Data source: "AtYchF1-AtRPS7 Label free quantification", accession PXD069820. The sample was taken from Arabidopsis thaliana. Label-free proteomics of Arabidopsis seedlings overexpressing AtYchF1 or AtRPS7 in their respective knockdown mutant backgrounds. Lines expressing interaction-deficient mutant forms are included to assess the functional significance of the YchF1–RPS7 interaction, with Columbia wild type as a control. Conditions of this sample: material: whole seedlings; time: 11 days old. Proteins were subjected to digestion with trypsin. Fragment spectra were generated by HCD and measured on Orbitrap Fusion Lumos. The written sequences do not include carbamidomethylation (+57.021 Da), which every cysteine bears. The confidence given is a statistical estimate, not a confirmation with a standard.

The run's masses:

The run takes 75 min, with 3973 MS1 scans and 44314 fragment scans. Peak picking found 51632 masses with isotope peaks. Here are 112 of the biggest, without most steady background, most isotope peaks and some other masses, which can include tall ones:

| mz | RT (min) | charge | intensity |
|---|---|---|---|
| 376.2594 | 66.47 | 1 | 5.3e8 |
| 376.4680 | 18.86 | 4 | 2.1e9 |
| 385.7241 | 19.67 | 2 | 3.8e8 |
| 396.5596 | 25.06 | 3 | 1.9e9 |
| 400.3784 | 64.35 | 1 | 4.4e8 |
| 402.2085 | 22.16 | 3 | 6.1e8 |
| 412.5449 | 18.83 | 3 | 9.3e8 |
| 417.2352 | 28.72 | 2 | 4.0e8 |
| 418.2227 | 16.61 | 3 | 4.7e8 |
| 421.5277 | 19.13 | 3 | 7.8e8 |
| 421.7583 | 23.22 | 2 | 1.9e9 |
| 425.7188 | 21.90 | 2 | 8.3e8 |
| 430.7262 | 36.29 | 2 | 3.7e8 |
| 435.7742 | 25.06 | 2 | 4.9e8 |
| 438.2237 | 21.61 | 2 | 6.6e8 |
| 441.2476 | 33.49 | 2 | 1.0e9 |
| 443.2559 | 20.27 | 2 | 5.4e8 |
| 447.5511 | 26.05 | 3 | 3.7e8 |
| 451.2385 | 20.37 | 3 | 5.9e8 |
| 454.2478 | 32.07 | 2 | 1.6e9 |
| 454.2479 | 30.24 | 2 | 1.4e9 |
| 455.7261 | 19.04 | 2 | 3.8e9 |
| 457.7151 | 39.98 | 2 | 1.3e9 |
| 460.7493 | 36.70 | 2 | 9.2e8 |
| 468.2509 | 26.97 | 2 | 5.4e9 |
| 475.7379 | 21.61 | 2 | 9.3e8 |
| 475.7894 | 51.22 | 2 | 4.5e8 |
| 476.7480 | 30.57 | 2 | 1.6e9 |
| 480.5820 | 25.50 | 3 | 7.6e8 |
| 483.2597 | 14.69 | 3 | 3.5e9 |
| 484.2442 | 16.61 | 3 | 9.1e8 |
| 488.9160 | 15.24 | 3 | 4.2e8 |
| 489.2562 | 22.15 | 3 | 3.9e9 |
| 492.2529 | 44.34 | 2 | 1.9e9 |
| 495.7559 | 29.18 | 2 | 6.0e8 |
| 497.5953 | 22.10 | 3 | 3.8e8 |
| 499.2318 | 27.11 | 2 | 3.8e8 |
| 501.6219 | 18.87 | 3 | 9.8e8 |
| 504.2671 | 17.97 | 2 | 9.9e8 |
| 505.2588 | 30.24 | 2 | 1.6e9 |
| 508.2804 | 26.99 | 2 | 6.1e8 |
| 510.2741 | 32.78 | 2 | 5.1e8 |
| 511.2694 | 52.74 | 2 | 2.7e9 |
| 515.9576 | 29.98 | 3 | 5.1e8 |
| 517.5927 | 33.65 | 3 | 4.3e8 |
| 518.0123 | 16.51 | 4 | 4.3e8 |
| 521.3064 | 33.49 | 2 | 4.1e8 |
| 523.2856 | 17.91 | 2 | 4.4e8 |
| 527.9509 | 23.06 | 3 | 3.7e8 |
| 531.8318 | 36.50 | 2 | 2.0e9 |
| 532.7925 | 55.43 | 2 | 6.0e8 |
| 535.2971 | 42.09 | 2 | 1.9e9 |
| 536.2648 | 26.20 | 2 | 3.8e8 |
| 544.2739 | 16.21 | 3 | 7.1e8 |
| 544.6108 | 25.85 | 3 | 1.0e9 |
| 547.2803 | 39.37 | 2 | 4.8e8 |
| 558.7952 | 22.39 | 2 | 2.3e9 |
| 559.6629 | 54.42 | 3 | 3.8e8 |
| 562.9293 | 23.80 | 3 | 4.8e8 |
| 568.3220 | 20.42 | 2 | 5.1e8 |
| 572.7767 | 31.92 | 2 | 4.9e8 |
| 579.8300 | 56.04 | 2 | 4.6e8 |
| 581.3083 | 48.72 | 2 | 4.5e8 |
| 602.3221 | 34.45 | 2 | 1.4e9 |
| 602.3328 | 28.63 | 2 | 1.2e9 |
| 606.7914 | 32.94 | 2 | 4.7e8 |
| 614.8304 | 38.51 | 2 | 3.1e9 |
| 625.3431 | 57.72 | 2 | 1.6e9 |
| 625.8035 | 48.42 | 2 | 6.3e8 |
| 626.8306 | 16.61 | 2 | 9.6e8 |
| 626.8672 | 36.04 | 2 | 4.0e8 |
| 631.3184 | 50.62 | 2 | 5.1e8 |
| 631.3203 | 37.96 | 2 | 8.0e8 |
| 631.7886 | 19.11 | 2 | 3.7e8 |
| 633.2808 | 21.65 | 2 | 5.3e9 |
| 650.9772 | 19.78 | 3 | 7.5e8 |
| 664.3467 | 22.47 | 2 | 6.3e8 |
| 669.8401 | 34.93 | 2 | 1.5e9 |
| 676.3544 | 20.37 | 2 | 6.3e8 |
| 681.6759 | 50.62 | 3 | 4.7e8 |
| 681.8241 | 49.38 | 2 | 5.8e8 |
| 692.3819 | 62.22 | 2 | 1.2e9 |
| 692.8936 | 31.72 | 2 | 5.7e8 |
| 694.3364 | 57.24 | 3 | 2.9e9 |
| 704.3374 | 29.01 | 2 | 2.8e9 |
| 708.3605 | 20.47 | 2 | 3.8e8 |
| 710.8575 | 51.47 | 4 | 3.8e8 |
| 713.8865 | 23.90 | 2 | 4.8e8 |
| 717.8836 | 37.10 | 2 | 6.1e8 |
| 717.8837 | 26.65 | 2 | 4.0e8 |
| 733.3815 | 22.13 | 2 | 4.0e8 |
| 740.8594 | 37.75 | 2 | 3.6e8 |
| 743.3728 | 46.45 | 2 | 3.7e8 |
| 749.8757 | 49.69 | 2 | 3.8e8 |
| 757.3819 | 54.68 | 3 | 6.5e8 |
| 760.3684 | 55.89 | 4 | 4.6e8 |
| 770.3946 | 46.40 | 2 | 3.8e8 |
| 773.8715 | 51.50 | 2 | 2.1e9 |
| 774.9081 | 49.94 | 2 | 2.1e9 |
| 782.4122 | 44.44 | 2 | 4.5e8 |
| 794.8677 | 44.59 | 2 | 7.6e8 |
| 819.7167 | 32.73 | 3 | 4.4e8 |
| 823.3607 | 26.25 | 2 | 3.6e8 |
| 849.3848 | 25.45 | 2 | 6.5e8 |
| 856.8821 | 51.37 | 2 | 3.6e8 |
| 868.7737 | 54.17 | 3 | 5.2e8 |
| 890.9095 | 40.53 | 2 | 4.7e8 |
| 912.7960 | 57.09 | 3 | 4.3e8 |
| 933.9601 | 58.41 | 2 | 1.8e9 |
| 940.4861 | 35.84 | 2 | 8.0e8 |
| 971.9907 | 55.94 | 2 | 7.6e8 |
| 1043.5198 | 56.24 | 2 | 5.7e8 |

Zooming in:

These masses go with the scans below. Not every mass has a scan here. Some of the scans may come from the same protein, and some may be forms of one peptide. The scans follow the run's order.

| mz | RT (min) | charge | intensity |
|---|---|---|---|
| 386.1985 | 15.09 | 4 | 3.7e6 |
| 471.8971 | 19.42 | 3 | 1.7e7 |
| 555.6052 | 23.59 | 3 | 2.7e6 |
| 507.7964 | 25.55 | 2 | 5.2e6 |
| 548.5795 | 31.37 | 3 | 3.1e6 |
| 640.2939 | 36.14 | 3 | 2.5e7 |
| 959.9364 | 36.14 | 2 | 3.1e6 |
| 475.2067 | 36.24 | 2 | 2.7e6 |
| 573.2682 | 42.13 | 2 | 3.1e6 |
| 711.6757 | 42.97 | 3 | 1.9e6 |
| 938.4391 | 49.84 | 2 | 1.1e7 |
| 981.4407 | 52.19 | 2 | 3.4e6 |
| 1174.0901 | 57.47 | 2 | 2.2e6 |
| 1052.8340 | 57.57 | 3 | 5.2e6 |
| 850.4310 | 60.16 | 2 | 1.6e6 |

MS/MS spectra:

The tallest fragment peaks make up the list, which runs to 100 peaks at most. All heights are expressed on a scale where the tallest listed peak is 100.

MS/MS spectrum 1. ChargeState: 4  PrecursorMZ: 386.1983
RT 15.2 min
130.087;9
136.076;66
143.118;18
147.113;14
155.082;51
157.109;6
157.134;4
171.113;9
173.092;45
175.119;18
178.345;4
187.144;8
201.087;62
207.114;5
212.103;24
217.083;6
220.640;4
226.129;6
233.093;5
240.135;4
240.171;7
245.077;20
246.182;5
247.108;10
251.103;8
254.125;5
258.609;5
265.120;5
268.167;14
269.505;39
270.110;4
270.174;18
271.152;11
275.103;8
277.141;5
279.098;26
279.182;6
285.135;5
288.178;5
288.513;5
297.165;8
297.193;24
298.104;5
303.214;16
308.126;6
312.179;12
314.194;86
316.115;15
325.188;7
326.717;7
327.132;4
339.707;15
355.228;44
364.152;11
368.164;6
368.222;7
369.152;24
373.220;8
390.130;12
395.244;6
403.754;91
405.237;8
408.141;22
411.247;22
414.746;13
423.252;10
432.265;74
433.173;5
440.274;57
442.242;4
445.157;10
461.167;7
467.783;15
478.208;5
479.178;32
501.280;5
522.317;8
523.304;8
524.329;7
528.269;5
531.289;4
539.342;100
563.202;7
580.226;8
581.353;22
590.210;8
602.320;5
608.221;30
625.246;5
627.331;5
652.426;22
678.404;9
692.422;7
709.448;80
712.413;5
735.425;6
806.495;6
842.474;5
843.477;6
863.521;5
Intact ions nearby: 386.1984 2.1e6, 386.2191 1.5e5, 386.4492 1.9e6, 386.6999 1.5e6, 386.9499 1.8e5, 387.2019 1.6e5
Proposed peptides: {"AEYDEAGPGIVHRK": "high"}
Source protein: Actin-2 (ACT2, Q96292) (or a close relative)
Matched peaks: y1-NH3 130.087, immonium Y 136.076, internal GI-CO 143.118, y1 147.113, internal GP 155.082, internal GI 171.113, a2 173.092, b2 201.087, internal GPG 212.103, internal DE-CO 217.083, y3 2+ 220.640, internal DE 245.077, internal YD-CO 251.103, internal PGI 268.167, y7 3+ 269.505, y4 2+ 270.174, internal YD 279.098, y8 3+ 288.513, internal DEA-H2O 298.104, y2 303.214, internal DEA 316.115, internal GPGI 325.188, y5 2+ 326.717, y6 2+ 355.228, b3 364.152, internal EYD-H2O 390.130, y7-NH3 2+ 395.244, y7 2+ 403.754, internal EYD 408.141, y3-NH3 423.252, y8 2+ 432.265, y3 440.274, b4-H2O 461.167, y9 2+ 467.783, b4 479.178, y4-NH3 522.317, y10-H2O 2+ 523.304, y4 539.342, a5 580.226, b5-H2O 590.210, b5 608.221, y5 652.426, y6-NH3 692.422, y6 709.448, y7 806.495, y8 863.521

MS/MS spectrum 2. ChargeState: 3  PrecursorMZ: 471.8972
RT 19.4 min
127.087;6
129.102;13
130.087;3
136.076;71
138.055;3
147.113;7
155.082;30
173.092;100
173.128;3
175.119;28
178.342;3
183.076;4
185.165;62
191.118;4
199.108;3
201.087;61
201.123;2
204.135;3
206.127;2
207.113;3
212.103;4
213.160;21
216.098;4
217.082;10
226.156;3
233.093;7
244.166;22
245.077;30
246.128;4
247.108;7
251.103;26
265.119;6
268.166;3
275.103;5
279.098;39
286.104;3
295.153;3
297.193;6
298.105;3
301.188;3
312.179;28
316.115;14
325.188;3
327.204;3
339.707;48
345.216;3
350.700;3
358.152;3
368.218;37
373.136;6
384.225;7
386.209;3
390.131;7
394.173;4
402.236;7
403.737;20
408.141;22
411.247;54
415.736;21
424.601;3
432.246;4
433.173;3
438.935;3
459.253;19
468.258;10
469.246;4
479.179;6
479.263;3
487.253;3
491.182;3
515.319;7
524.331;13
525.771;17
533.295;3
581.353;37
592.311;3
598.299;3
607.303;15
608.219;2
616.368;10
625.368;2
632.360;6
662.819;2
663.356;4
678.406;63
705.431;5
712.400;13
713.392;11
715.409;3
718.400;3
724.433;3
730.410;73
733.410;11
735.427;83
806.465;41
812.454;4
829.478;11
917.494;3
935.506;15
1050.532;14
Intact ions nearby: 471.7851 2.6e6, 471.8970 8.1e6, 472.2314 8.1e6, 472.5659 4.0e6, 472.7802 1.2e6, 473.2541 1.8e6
Against scan 1, this peptide measures about 128.09 Da lighter. The peaks in common include scan 1's b2, b4 and b5. Moved by the same mass, divided by the ion's charge: scan 1's y2 to 175.119 (y1 here), y3 to 312.179 (y2 here), y4 to 411.247 (y3 here), y4 2+ to 206.127 (y3 2+ here), y5 to 524.331 (y4 here).
Proposed peptides: {"AEYDEAGPGIVHR": "high"}
Source protein: Actin-2 (ACT2, Q96292) (or a close relative)
Matched peaks: internal GP-CO 127.087, immonium Y 136.076, internal GP 155.082, a2 173.092, y1 175.119, b2-H2O 183.076, b2 201.087, y3 2+ 206.127, internal GPG 212.103, internal DE-CO 217.082, internal DE 245.077, internal YD-CO 251.103, internal PGI 268.166, internal YD 279.098, y2-NH3 295.153, internal DEA-H2O 298.105, y2 312.179, internal DEA 316.115, internal GPGI 325.188, y6 2+ 339.707, y7 2+ 368.218, internal DEAG 373.136, internal EYD-H2O 390.131, y8 2+ 403.737, internal EYD 408.141, y3 411.247, y9-H2O 2+ 459.253, y9 2+ 468.258, b4 479.179, y4 524.331, y10 2+ 525.771, y5 581.353, y11-H2O 2+ 598.299, y11 2+ 607.303, b5 608.219, y12-H2O 2+ 662.819, y6 678.406, y7-NH3 718.400, y7 735.427, y8 806.465, y9-H2O 917.494, y9 935.506, y10 1050.532
Another precursor seems to contribute: LVNTLGTPK, 2+, precursor 471.79. Ions: y1 147.113, b2 213.160, y2 244.166, b3 327.204, y3 345.216, y4 402.236, y5 515.319, y6 616.368, y7 730.410, y8 829.478

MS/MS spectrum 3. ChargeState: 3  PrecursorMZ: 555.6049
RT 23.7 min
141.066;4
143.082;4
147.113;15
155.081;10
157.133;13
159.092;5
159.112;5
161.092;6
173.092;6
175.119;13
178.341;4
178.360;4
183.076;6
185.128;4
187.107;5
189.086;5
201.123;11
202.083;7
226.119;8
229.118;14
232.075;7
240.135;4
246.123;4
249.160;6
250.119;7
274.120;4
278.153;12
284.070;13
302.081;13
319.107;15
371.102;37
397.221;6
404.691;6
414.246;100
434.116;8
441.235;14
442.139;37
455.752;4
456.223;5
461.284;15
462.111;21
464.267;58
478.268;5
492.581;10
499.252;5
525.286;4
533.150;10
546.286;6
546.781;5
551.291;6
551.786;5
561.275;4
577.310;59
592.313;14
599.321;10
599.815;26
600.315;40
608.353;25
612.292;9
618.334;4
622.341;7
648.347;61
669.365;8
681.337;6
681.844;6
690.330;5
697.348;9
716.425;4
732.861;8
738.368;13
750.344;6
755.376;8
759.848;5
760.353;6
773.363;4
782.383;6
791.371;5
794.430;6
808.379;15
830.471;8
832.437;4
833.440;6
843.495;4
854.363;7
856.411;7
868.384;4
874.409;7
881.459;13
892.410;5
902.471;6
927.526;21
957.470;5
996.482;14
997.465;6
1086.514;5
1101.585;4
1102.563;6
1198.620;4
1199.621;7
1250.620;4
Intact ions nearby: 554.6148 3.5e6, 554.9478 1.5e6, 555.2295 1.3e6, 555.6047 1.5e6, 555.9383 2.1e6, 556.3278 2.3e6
Proposed peptides: {"EAAGIHETTYNSIMK": "fairly high"}
Source protein: Actin-2 (ACT2, Q96292) (or a close relative)
Matched peaks: y1 147.113, a2 173.092, b2-H2O 183.076, y2 278.153, y4 478.268, b6-H2O 561.275, y5 592.313, y10 2+ 612.292, y12 2+ 697.348, y13 2+ 732.861, y6 755.376, b14 2+ 759.848, b14 2+ isotope 760.353, b8-H2O 791.371, b9-H2O 892.410, y8 957.470, y9 1086.514

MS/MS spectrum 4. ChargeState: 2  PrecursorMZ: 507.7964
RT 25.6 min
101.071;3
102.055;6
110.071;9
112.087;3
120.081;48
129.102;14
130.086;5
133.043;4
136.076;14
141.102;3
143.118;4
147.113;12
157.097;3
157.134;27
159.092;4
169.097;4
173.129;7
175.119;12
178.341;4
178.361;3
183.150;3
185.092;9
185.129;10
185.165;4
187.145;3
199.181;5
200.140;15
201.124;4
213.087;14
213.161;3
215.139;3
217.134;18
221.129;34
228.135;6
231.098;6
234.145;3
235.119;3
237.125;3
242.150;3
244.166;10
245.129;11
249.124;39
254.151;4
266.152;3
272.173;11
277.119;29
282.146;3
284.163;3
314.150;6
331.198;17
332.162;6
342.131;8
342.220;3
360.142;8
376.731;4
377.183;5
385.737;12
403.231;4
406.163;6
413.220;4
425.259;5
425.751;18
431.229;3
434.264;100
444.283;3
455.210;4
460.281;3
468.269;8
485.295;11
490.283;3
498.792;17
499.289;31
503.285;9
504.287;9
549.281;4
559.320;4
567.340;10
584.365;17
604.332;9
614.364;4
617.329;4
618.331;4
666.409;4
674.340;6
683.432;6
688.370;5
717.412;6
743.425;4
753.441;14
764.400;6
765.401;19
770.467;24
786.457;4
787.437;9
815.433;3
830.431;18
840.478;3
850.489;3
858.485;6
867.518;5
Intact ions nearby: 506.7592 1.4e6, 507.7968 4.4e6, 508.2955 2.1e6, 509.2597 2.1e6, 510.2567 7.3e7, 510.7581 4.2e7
Proposed peptides: {"FPSVVGRPR": "high"}
Source protein: Actin-2 (ACT2, Q96292) (or a close relative)
Matched peaks: immonium R-NH3 112.087, immonium F 120.081, internal VG-CO 129.102, internal VG 157.097, y1 175.119, internal PS 185.092, a2 217.134, b2 245.129, internal PSV-H2O 266.152, y2 272.173, internal PSV 284.163, b3-H2O 314.150, b3 332.162, y6 2+ 342.220, y7-H2O 2+ 376.731, y7 2+ 385.737, b4-H2O 413.220, y8-H2O 2+ 425.259, y8-NH3 2+ 425.751, b4 431.229, y8 2+ 434.264, y4-NH3 468.269, y4 485.295, precursor-H2O 2+ 498.792, precursor-NH3 2+ 499.289, y5-NH3 567.340, y5 584.365, y6-NH3 666.409, y6 683.432, b7 743.425, y7-NH3 753.441, y7 770.467, b8 840.478, y8-NH3 850.489, y8 867.518

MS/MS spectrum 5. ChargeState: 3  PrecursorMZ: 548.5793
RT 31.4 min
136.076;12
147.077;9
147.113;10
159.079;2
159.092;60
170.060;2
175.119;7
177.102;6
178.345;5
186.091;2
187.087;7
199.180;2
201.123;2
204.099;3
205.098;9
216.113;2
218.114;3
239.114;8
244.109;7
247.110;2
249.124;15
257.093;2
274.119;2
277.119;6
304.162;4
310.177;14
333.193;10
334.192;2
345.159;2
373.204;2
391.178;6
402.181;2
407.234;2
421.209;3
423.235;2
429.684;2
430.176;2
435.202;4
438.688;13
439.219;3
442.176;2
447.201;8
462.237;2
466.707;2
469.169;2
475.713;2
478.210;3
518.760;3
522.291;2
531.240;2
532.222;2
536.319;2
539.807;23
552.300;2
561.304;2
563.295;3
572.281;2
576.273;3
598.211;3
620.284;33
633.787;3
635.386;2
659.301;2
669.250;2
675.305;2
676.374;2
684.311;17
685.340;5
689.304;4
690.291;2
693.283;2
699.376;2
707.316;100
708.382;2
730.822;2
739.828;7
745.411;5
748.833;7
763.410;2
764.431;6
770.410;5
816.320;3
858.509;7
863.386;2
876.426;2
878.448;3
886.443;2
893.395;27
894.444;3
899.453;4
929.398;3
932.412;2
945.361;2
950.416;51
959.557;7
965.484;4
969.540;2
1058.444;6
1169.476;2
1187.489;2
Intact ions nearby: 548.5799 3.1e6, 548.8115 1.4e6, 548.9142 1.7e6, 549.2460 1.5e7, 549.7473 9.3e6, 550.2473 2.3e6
Proposed peptides: {"FETDDHEAFIEYK": "high"}
Source protein: hypothetical protein (AT9943_LOCUS1897, A0A7G2DV77)
Matched peaks: immonium Y 136.076, y2-NH3 2+ 147.077, y1 147.113, a2 249.124, b2 277.119, y2 310.177, y3-H2O 421.209, y3 439.219, y8 2+ 518.760, y4 552.300, y9 2+ 576.273, y10 2+ 633.787, y11-H2O 2+ 675.305, y11 2+ 684.311, y5 699.376, y12-H2O 2+ 739.828, y12 2+ 748.833, y6 770.410, y7 899.453, b8 945.361
Another precursor seems to contribute: FGWSANMER, 2+, precursor 549.25. Ions: y1 175.119, b2 205.098, y2 304.162, b3 391.178, y3 435.202, b4 478.210, y5 620.284, y6 707.316, y7 893.395, y8 950.416

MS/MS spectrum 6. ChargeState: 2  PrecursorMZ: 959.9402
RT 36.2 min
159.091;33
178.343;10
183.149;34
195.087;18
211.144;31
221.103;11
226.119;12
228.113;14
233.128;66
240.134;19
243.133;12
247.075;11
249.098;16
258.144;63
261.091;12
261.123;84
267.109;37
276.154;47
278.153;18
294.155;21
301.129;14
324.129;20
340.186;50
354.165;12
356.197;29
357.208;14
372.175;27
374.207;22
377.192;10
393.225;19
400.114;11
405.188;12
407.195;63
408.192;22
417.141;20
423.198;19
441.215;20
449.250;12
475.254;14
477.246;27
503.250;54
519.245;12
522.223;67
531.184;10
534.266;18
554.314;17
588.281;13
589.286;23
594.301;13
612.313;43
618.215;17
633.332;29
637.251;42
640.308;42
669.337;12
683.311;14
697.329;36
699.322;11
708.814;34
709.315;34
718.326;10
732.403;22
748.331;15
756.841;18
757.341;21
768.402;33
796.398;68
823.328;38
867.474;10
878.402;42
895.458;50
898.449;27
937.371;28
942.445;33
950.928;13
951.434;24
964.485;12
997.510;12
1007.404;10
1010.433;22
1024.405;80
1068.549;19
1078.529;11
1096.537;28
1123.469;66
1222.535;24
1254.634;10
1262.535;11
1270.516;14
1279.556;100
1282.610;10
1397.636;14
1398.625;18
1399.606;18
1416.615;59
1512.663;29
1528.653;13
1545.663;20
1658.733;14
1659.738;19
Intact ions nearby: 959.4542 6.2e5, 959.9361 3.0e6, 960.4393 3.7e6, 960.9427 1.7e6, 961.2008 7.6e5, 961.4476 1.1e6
Proposed peptides: {"YPIEHGVVSNWDDMEK": "high"}
Source protein: Actin-2 (ACT2, Q96292) (or a close relative)
Matched peaks: immonium W 159.091, internal PI-CO 183.149, internal HG 195.087, internal PI 211.144, a2 233.128, internal IE 243.133, internal DM 247.075, internal EH-H2O 249.098, y2-H2O 258.144, internal ME 261.091, b2 261.123, internal EH 267.109, y2 276.154, internal HGV 294.155, internal NW 301.129, internal EHG 324.129, internal PIE 340.186, b3-H2O 356.197, b3 374.207, internal HGVV 393.225, y3 407.195, internal WDD 417.141, internal EHGV 423.198, a4 475.254, internal PIEH 477.246, b4 503.250, y4 522.223, internal NWDD 531.184, internal PIEHG 534.266, a5 612.313, internal PIEHGV 633.332, y5 637.251, b5 640.308, a6 669.337, b6 697.329, b12 2+ 699.322, y12 2+ 708.814, y12 2+ isotope 709.315, b13-NH3 2+ 748.331, b13 2+ 756.841, b13 2+ isotope 757.341, a7 768.402, b7 796.398, y6 823.328, a8 867.474, y15 2+ 878.402, b8 895.458, y7 937.371, precursor-H2O 2+ 950.928, precursor-H2O 2+ isotope 951.434, b9-H2O 964.485, y8 1024.405, a10 1068.549, b10-H2O 1078.529, b10 1096.537, y9 1123.469, y10 1222.535, y11-NH3 1262.535, y11 1279.556, b11 1282.610, b12 1397.636, y12-H2O 1398.625, y12-NH3 1399.606, y12 1416.615, b13 1512.663, y13-NH3 1528.653, y13 1545.663, y14 1658.733, y14 isotope 1659.738

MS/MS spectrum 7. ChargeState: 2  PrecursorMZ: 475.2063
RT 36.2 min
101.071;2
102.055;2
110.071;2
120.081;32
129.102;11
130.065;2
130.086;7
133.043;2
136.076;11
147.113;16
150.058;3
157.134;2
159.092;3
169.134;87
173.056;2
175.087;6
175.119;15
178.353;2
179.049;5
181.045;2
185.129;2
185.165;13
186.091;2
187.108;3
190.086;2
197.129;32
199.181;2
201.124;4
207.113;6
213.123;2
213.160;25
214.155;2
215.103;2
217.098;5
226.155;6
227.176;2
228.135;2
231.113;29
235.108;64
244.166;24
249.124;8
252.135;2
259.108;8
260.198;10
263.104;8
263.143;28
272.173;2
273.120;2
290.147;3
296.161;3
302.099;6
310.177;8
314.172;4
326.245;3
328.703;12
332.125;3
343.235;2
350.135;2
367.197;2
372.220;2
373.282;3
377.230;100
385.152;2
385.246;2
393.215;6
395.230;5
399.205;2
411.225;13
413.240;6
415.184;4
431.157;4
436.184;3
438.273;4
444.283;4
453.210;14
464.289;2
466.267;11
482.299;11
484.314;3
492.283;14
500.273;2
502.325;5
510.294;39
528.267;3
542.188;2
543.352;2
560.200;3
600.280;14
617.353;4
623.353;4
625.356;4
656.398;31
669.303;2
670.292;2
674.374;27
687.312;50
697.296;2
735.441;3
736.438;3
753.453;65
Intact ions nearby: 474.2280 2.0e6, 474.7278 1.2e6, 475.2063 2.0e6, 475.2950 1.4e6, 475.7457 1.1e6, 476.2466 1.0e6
Proposed peptides: {"DFSFYDR": "medium"}
Source protein: Glucose-1-phosphate adenylyltransferase small subunit, chloroplastic (APS1, P55228), if the peptide is right
Matched peaks: immonium F 120.081, immonium Y 136.076, y1 175.119, a2 235.108, b2 263.104, y2-NH3 273.120, y2 290.147, b3-H2O 332.125, b3 350.135, y3-NH3 436.184, y3 453.210, y4 600.280, y5-H2O 669.303, y5-NH3 670.292, y5 687.312

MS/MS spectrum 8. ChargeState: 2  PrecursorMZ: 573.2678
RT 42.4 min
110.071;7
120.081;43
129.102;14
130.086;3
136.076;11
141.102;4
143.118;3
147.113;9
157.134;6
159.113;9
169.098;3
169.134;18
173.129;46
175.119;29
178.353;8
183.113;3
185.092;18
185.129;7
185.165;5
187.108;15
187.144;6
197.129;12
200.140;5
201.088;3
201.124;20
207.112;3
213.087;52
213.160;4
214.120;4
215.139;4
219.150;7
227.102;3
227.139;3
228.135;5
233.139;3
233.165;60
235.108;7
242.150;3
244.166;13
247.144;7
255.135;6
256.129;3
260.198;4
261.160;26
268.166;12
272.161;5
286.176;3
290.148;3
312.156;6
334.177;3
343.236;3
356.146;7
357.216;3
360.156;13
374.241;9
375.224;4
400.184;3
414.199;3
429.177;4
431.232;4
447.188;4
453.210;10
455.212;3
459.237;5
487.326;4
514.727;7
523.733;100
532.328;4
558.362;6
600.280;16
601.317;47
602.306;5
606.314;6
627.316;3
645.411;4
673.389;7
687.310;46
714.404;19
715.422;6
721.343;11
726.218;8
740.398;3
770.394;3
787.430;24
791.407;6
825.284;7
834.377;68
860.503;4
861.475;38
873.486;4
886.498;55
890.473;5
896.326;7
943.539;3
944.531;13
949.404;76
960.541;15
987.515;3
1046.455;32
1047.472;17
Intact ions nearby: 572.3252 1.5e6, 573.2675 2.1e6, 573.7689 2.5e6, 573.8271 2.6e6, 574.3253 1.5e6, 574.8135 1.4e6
Proposed peptides: {"VPDFSFYDR": "high"}
Source protein: Glucose-1-phosphate adenylyltransferase small subunit, chloroplastic (APS1, P55228)
Matched peaks: immonium F 120.081, immonium Y 136.076, a2 169.134, y1 175.119, b2 197.129, y2 290.148, b3 312.156, internal PDF 360.156, internal PDFS 447.188, y3 453.210, y8-H2O 2+ 514.727, y8 2+ 523.733, y4 600.280, y5 687.310, y6 834.377, y7 949.404, y8 1046.455

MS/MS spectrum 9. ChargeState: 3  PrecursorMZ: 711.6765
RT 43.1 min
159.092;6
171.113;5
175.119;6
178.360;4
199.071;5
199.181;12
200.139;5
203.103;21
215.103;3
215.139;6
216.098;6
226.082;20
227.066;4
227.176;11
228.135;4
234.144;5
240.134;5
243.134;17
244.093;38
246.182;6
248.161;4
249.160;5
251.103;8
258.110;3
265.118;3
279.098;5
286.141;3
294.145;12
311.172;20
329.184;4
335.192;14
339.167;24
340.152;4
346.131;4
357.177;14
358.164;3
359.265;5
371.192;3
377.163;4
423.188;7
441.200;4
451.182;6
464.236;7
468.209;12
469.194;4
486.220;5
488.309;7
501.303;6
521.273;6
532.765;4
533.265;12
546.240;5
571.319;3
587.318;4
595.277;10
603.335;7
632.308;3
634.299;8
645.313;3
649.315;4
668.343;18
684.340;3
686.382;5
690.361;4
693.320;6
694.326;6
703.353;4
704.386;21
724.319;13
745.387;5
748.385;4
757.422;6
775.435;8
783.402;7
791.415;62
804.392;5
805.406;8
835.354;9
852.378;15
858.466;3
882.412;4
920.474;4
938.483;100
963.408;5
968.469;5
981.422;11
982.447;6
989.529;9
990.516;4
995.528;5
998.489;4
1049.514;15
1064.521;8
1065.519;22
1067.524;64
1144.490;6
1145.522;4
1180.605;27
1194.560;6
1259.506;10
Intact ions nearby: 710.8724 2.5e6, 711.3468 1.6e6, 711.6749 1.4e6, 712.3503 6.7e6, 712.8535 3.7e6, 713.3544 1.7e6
Proposed peptides: {"EKLSFVAVDYEQEMETSK": "high"}
Source protein: Actin-2 (ACT2, Q96292) (or a close relative)
Matched peaks: y3-H2O 2+ 159.092, y2 234.144, b2-H2O 240.134, y3 335.192, y4 464.236, b5-H2O 587.318, y5 595.277, b6-H2O 686.382, y6 724.319, b7-H2O 757.422, b7 775.435, y7-NH3 835.354, y7 852.378, y8-H2O 963.408, y8 981.422, b9 989.529, y9 1144.490, y10 1259.506
Another precursor seems to contribute: ENLEFSTDELVK, 2+, precursor 712.35. Ions: b2 244.093, y2 246.182, b3 357.177, y3 359.265, b4 486.220, y4 488.309, y5 603.335, y6 704.386, y7 791.415, y8 938.483, y9 1067.524, y10 1180.605

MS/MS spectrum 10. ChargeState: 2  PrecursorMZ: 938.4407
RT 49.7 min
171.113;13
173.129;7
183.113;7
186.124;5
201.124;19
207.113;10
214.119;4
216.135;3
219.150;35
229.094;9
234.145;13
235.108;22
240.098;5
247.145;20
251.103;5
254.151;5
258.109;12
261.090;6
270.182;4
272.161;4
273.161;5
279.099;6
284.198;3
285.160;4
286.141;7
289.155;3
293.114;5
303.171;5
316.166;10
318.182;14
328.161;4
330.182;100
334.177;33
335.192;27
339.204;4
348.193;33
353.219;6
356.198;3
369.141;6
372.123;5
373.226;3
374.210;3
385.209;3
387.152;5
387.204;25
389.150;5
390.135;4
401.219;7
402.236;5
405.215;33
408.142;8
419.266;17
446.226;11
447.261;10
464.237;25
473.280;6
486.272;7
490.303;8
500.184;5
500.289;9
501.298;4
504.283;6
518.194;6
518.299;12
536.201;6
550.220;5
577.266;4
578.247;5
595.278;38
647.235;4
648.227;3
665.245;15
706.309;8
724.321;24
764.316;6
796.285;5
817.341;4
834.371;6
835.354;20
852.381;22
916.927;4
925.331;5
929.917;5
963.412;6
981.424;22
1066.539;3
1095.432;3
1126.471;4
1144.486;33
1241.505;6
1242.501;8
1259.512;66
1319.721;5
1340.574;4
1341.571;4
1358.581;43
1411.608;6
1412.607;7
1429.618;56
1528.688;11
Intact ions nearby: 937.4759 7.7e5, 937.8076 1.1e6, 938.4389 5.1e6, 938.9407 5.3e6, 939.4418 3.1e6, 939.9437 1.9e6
Against scan 9, the neutral mass is about 257.14 Da lighter. Recurring here: that scan's y3, y4, y5, y6, y7, y8, y9 and y10. Moved by the same mass: that scan's b7 to 518.299 (b5 here).
Proposed peptides: {"LSFVAVDYEQEMETSK": "high"}
Source protein: Actin-2 (ACT2, Q96292) (or a close relative)
Matched peaks: internal VA 171.113, a2 173.129, b2-H2O 183.113, b2 201.124, internal SF-CO 207.113, y2-H2O 216.135, internal FV-CO 219.150, y2 234.145, internal SF 235.108, internal EQ-H2O 240.098, internal FV 247.145, internal DY-CO 251.103, internal EQ 258.109, internal EM 261.090, internal VAV 270.182, internal DY 279.099, internal AVD 286.141, internal YE 293.114, internal SFV-H2O 316.166, internal FVA 318.182, b3-H2O 330.182, internal SFV 334.177, y3 335.192, b3 348.193, internal EQE-H2O 369.141, internal EME-H2O 372.123, internal VAVD 385.209, internal EQE 387.152, internal QEM 389.150, internal EME 390.135, internal SFVA 405.215, internal DYE 408.142, a4 419.266, y4-H2O 446.226, b4 447.261, y4 464.237, a5 490.303, b5-H2O 500.289, internal EQEM 518.194, b5 518.299, internal DYEQ 536.201, internal YEQE 550.220, y5-H2O 577.266, y5-NH3 578.247, y5 595.278, y6-H2O 706.309, y6 724.321, y7-H2O 834.371, y7-NH3 835.354, y7 852.381, y8-H2O 963.412, y8 981.424, y9-H2O 1126.471, y9 1144.486, y10-H2O 1241.505, y10-H2O isotope 1242.501, y10 1259.512, y11-H2O 1340.574, y11-H2O isotope 1341.571, y11 1358.581, y12-H2O 1411.608, y12-H2O isotope 1412.607, y12 1429.618, y13 1528.688

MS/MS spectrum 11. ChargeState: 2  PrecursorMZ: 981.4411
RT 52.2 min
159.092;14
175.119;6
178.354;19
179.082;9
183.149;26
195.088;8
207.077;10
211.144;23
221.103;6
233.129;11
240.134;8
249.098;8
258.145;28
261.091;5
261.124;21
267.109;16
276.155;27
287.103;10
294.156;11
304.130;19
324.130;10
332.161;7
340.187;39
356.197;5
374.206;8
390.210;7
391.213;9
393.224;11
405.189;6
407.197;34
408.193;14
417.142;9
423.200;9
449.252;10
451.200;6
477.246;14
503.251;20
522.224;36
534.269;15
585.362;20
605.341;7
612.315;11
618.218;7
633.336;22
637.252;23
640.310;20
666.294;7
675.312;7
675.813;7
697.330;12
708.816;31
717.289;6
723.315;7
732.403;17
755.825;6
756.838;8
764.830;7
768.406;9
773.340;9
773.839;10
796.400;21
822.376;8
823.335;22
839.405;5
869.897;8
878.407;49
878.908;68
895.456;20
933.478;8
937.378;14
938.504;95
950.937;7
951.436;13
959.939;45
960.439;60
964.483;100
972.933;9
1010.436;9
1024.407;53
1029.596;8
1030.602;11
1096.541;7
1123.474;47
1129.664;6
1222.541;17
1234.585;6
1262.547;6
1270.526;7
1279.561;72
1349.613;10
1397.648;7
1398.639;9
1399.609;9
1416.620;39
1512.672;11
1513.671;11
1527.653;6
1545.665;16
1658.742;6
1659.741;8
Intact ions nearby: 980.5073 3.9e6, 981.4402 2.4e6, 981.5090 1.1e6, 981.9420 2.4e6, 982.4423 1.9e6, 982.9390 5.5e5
Against scan 6, this peptide measures about 43.00 Da heavier. Shared peaks include scan 6's y9, y10, y11, y12, y12 2+, y13, y14 and y15 2+. Moved by the same mass: that scan's b2 to 304.130, b7 to 839.405.
Proposed peptides: {"(+43.01)-YPIEHGVVSNWDDMEK": "fairly high"}
Source protein: Actin-2 (ACT2, Q96292) (or a close relative)
Matched peaks: immonium W 159.092, a1 179.082, b1 207.077, y2-H2O 258.145, y2 276.155, internal HGV 294.156, b2 304.130, internal EHG 324.130, internal PIE 340.187, internal HGVV 393.224, y3 407.197, internal WDD 417.142, internal EHGV 423.200, internal PIEH 477.246, y4 522.224, internal PIEHG 534.269, internal PIEHGV 633.336, y5 637.252, y12 2+ 708.816, y13-NH3 2+ 764.830, y13 2+ 773.340, y13 2+ isotope 773.839, y6 823.335, b7 839.405, y15-NH3 2+ 869.897, y15 2+ 878.407, y15 2+ isotope 878.908, y7 937.378, precursor-NH3 2+ 972.933, y8 1024.407, y9 1123.474, y10 1222.541, y11-NH3 1262.547, y11 1279.561, y12-NH3 1399.609, y12 1416.620, y13-H2O 1527.653, y13 1545.665, y14 1658.742, y14 isotope 1659.741

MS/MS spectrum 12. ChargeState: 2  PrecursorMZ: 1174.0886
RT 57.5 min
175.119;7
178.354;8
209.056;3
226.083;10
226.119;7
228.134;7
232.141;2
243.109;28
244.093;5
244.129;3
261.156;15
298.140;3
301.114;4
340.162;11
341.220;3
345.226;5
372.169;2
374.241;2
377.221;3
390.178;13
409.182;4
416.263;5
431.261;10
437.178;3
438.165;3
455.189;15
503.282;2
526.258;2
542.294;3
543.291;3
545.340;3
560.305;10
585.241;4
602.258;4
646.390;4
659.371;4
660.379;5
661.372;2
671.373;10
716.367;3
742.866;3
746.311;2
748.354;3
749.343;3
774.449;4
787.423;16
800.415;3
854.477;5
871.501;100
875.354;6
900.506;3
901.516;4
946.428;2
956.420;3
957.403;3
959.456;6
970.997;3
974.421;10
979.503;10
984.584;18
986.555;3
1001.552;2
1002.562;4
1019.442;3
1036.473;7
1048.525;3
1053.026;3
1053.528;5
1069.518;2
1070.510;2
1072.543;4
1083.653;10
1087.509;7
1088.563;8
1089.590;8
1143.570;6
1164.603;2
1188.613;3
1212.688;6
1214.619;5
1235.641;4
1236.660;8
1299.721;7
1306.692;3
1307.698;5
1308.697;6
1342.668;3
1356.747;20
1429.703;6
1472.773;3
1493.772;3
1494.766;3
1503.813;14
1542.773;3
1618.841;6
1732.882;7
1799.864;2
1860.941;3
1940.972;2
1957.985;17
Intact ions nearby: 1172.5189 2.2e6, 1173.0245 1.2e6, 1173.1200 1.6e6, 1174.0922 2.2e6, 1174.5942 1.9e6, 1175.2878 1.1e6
Proposed peptides: {"NQFPGANDFGSEVIPGATSLGLR": "high"}
Source protein: Glucose-1-phosphate adenylyltransferase small subunit, chloroplastic (APS1, P55228)
Matched peaks: y1 175.119, b2-NH3 226.083, internal PGA 226.119, b2 243.109, internal PGAN 340.162, y3 345.226, b3-H2O 372.169, b3 390.178, internal PGAND 455.189, y5 545.340, internal PGANDF 602.258, y6 646.390, y8 774.449, y9-NH3 854.477, y9 871.501, y20-NH3 2+ 970.997, y20 2+ 979.503, y10 984.584, y21 2+ 1053.026, y21 2+ isotope 1053.528, y11 1083.653, y12 1212.688, y13 1299.721, y14 1356.747, y15 1503.813, y16 1618.841, y17 1732.882, y19 1860.941, y20-NH3 1940.972, y20 1957.985
Another precursor seems to contribute: DQGSCGSCWAFSTIGAVEGINK, 2+, precursor 1172.52. Ions: b2 244.093, y2 261.156, b3 301.114, y3 374.241, y4 431.261, y5 560.305, y6 659.371, y13 1306.692

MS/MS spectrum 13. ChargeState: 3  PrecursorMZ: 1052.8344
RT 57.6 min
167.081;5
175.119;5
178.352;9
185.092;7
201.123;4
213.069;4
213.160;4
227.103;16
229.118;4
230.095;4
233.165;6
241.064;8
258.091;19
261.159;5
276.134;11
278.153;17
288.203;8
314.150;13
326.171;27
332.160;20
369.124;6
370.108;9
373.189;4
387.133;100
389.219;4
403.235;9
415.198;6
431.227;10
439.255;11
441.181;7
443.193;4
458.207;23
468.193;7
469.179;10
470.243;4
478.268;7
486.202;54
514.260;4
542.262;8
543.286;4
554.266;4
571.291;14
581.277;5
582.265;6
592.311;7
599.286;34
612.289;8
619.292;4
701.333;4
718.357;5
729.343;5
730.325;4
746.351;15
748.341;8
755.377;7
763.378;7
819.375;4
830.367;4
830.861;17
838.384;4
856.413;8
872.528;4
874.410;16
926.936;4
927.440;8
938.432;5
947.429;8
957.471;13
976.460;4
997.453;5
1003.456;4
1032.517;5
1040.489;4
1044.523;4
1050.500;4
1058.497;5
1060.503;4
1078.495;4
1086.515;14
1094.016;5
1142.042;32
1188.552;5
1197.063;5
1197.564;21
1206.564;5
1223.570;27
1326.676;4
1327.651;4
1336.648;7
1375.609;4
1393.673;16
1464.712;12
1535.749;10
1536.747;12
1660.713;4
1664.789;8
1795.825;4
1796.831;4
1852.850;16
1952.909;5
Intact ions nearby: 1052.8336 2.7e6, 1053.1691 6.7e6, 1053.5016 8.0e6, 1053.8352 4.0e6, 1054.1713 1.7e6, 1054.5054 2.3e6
Compared with scan 3, the neutral mass is about 1491.69 Da heavier. Recurring here: that scan's y2, y4, y5, y6, y8, y9 and y10 2+.
Proposed peptides: {"CPEVLFQPSFVGMEAAGIHETTYNSIMK": "high"}
Source protein: Actin-2 (ACT2, Q96292) (or a close relative)
Matched peaks: internal PS-H2O 167.081, internal PS 185.092, internal SI 201.123, internal VL 213.160, internal PE 227.103, internal EV 229.118, a2 230.095, internal LF-CO 233.165, b2 258.091, internal LF 261.159, internal FQ 276.134, y2 278.153, internal PSF-H2O 314.150, internal PEV 326.171, internal PSF 332.160, b3-H2O 369.124, internal FQP 373.189, b3 387.133, internal LFQ 389.219, internal PSFV 431.227, internal PEVL 439.255, a4 458.207, b4-H2O 468.193, y4 478.268, b4 486.202, a5 571.291, b5-H2O 581.277, y5 592.311, b5 599.286, y10 2+ 612.289, internal PSFVGM 619.292, a6 718.357, b6 746.351, y6 755.377, y7 856.413, b7 874.410, y17 2+ 926.936, y17 2+ isotope 927.440, y8 957.471, y18 2+ 976.460, b9-H2O 1040.489, b9 1058.497, y9 1086.515, y21 2+ 1142.042, b10-NH3 1188.552, y22-H2O 2+ 1197.063, y22-NH3 2+ 1197.564, y10 1223.570, y11 1336.648, y12 1393.673, y13 1464.712, y14 1535.749, y14 isotope 1536.747, y15 1664.789, y16 1795.825, y16 isotope 1796.831, y17 1852.850

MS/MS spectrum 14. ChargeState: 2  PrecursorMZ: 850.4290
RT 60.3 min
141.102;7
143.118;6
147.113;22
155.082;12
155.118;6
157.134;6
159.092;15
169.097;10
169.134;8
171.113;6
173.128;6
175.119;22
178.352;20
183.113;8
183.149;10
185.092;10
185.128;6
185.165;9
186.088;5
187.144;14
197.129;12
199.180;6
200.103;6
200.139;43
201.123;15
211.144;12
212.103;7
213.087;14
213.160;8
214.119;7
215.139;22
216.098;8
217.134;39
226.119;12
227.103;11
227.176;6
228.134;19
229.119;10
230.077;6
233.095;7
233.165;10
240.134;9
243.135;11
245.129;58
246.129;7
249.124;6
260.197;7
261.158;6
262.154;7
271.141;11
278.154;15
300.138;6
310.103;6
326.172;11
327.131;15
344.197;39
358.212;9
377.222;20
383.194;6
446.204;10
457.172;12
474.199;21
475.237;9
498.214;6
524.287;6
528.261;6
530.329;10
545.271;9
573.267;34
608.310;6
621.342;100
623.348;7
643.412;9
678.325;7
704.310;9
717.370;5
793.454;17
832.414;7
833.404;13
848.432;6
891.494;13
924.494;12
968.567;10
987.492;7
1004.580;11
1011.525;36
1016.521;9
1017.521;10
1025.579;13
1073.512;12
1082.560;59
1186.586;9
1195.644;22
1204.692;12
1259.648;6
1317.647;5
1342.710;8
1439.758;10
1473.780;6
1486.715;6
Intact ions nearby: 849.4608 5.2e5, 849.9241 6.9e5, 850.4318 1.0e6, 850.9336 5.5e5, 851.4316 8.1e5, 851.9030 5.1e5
Proposed peptides: {"EMPFIASMGIYVVSR": "high"}
Source protein: Glucose-1-phosphate adenylyltransferase small subunit, chloroplastic (APS1, P55228)
Matched peaks: y1 175.119, a2 233.095, internal PFI 358.212, y5 623.348, y7 793.454, y8 924.494, y9 1011.525, y10 1082.560, y11 1195.644, y12 1342.710, y13 1439.758

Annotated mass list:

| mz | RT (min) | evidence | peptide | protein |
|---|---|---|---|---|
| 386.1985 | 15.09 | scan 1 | AEYDEAGPGIVHRK | ACT2 (or a close relative) |
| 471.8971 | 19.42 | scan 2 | AEYDEAGPGIVHR | ACT2 (or a close relative) |
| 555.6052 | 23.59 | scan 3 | EAAGIHETTYNSIMK | ACT2 (or a close relative) |
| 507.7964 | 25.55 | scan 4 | FPSVVGRPR | ACT2 (or a close relative) |
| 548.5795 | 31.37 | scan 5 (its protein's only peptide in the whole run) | FETDDHEAFIEYK | hypothetical protein (A0A7G2DV77) (rests on one peptide) |
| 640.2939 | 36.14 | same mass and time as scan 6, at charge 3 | YPIEHGVVSNWDDMEK | ACT2 (or a close relative) |
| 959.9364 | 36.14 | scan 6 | YPIEHGVVSNWDDMEK | ACT2 (or a close relative) |
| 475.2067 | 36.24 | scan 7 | DFSFYDR (uncertain) | APS1, if the peptide is right |
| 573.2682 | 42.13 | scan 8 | VPDFSFYDR | APS1 |
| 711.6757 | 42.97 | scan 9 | EKLSFVAVDYEQEMETSK | ACT2 (or a close relative) |
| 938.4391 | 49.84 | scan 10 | LSFVAVDYEQEMETSK | ACT2 (or a close relative) |
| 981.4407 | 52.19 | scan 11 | (+43.01)-YPIEHGVVSNWDDMEK | ACT2 (or a close relative) |
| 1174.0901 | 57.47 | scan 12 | NQFPGANDFGSEVIPGATSLGLR | APS1 |
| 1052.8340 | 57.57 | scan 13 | CPEVLFQPSFVGMEAAGIHETTYNSIMK | ACT2 (or a close relative) |
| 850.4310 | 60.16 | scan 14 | EMPFIASMGIYVVSR | APS1 |

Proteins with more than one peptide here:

- Scans 1, 2, 3, 4, 6, 9, 10, 11 and 13: 8 peptides of Actin-2 (ACT2, Q96292). These scans cover residues 33-41, 71-86, 216-233, 259-286 and 362-375 of its 377 residues. Each could also come from a close relative.
- Scans 8, 12 and 14: 3 peptides of Glucose-1-phosphate adenylyltransferase small subunit, chloroplastic (APS1, P55228). These scans cover residues 292-306, 315-337 and 368-376 of its 520 residues. Scan 7 may belong here too.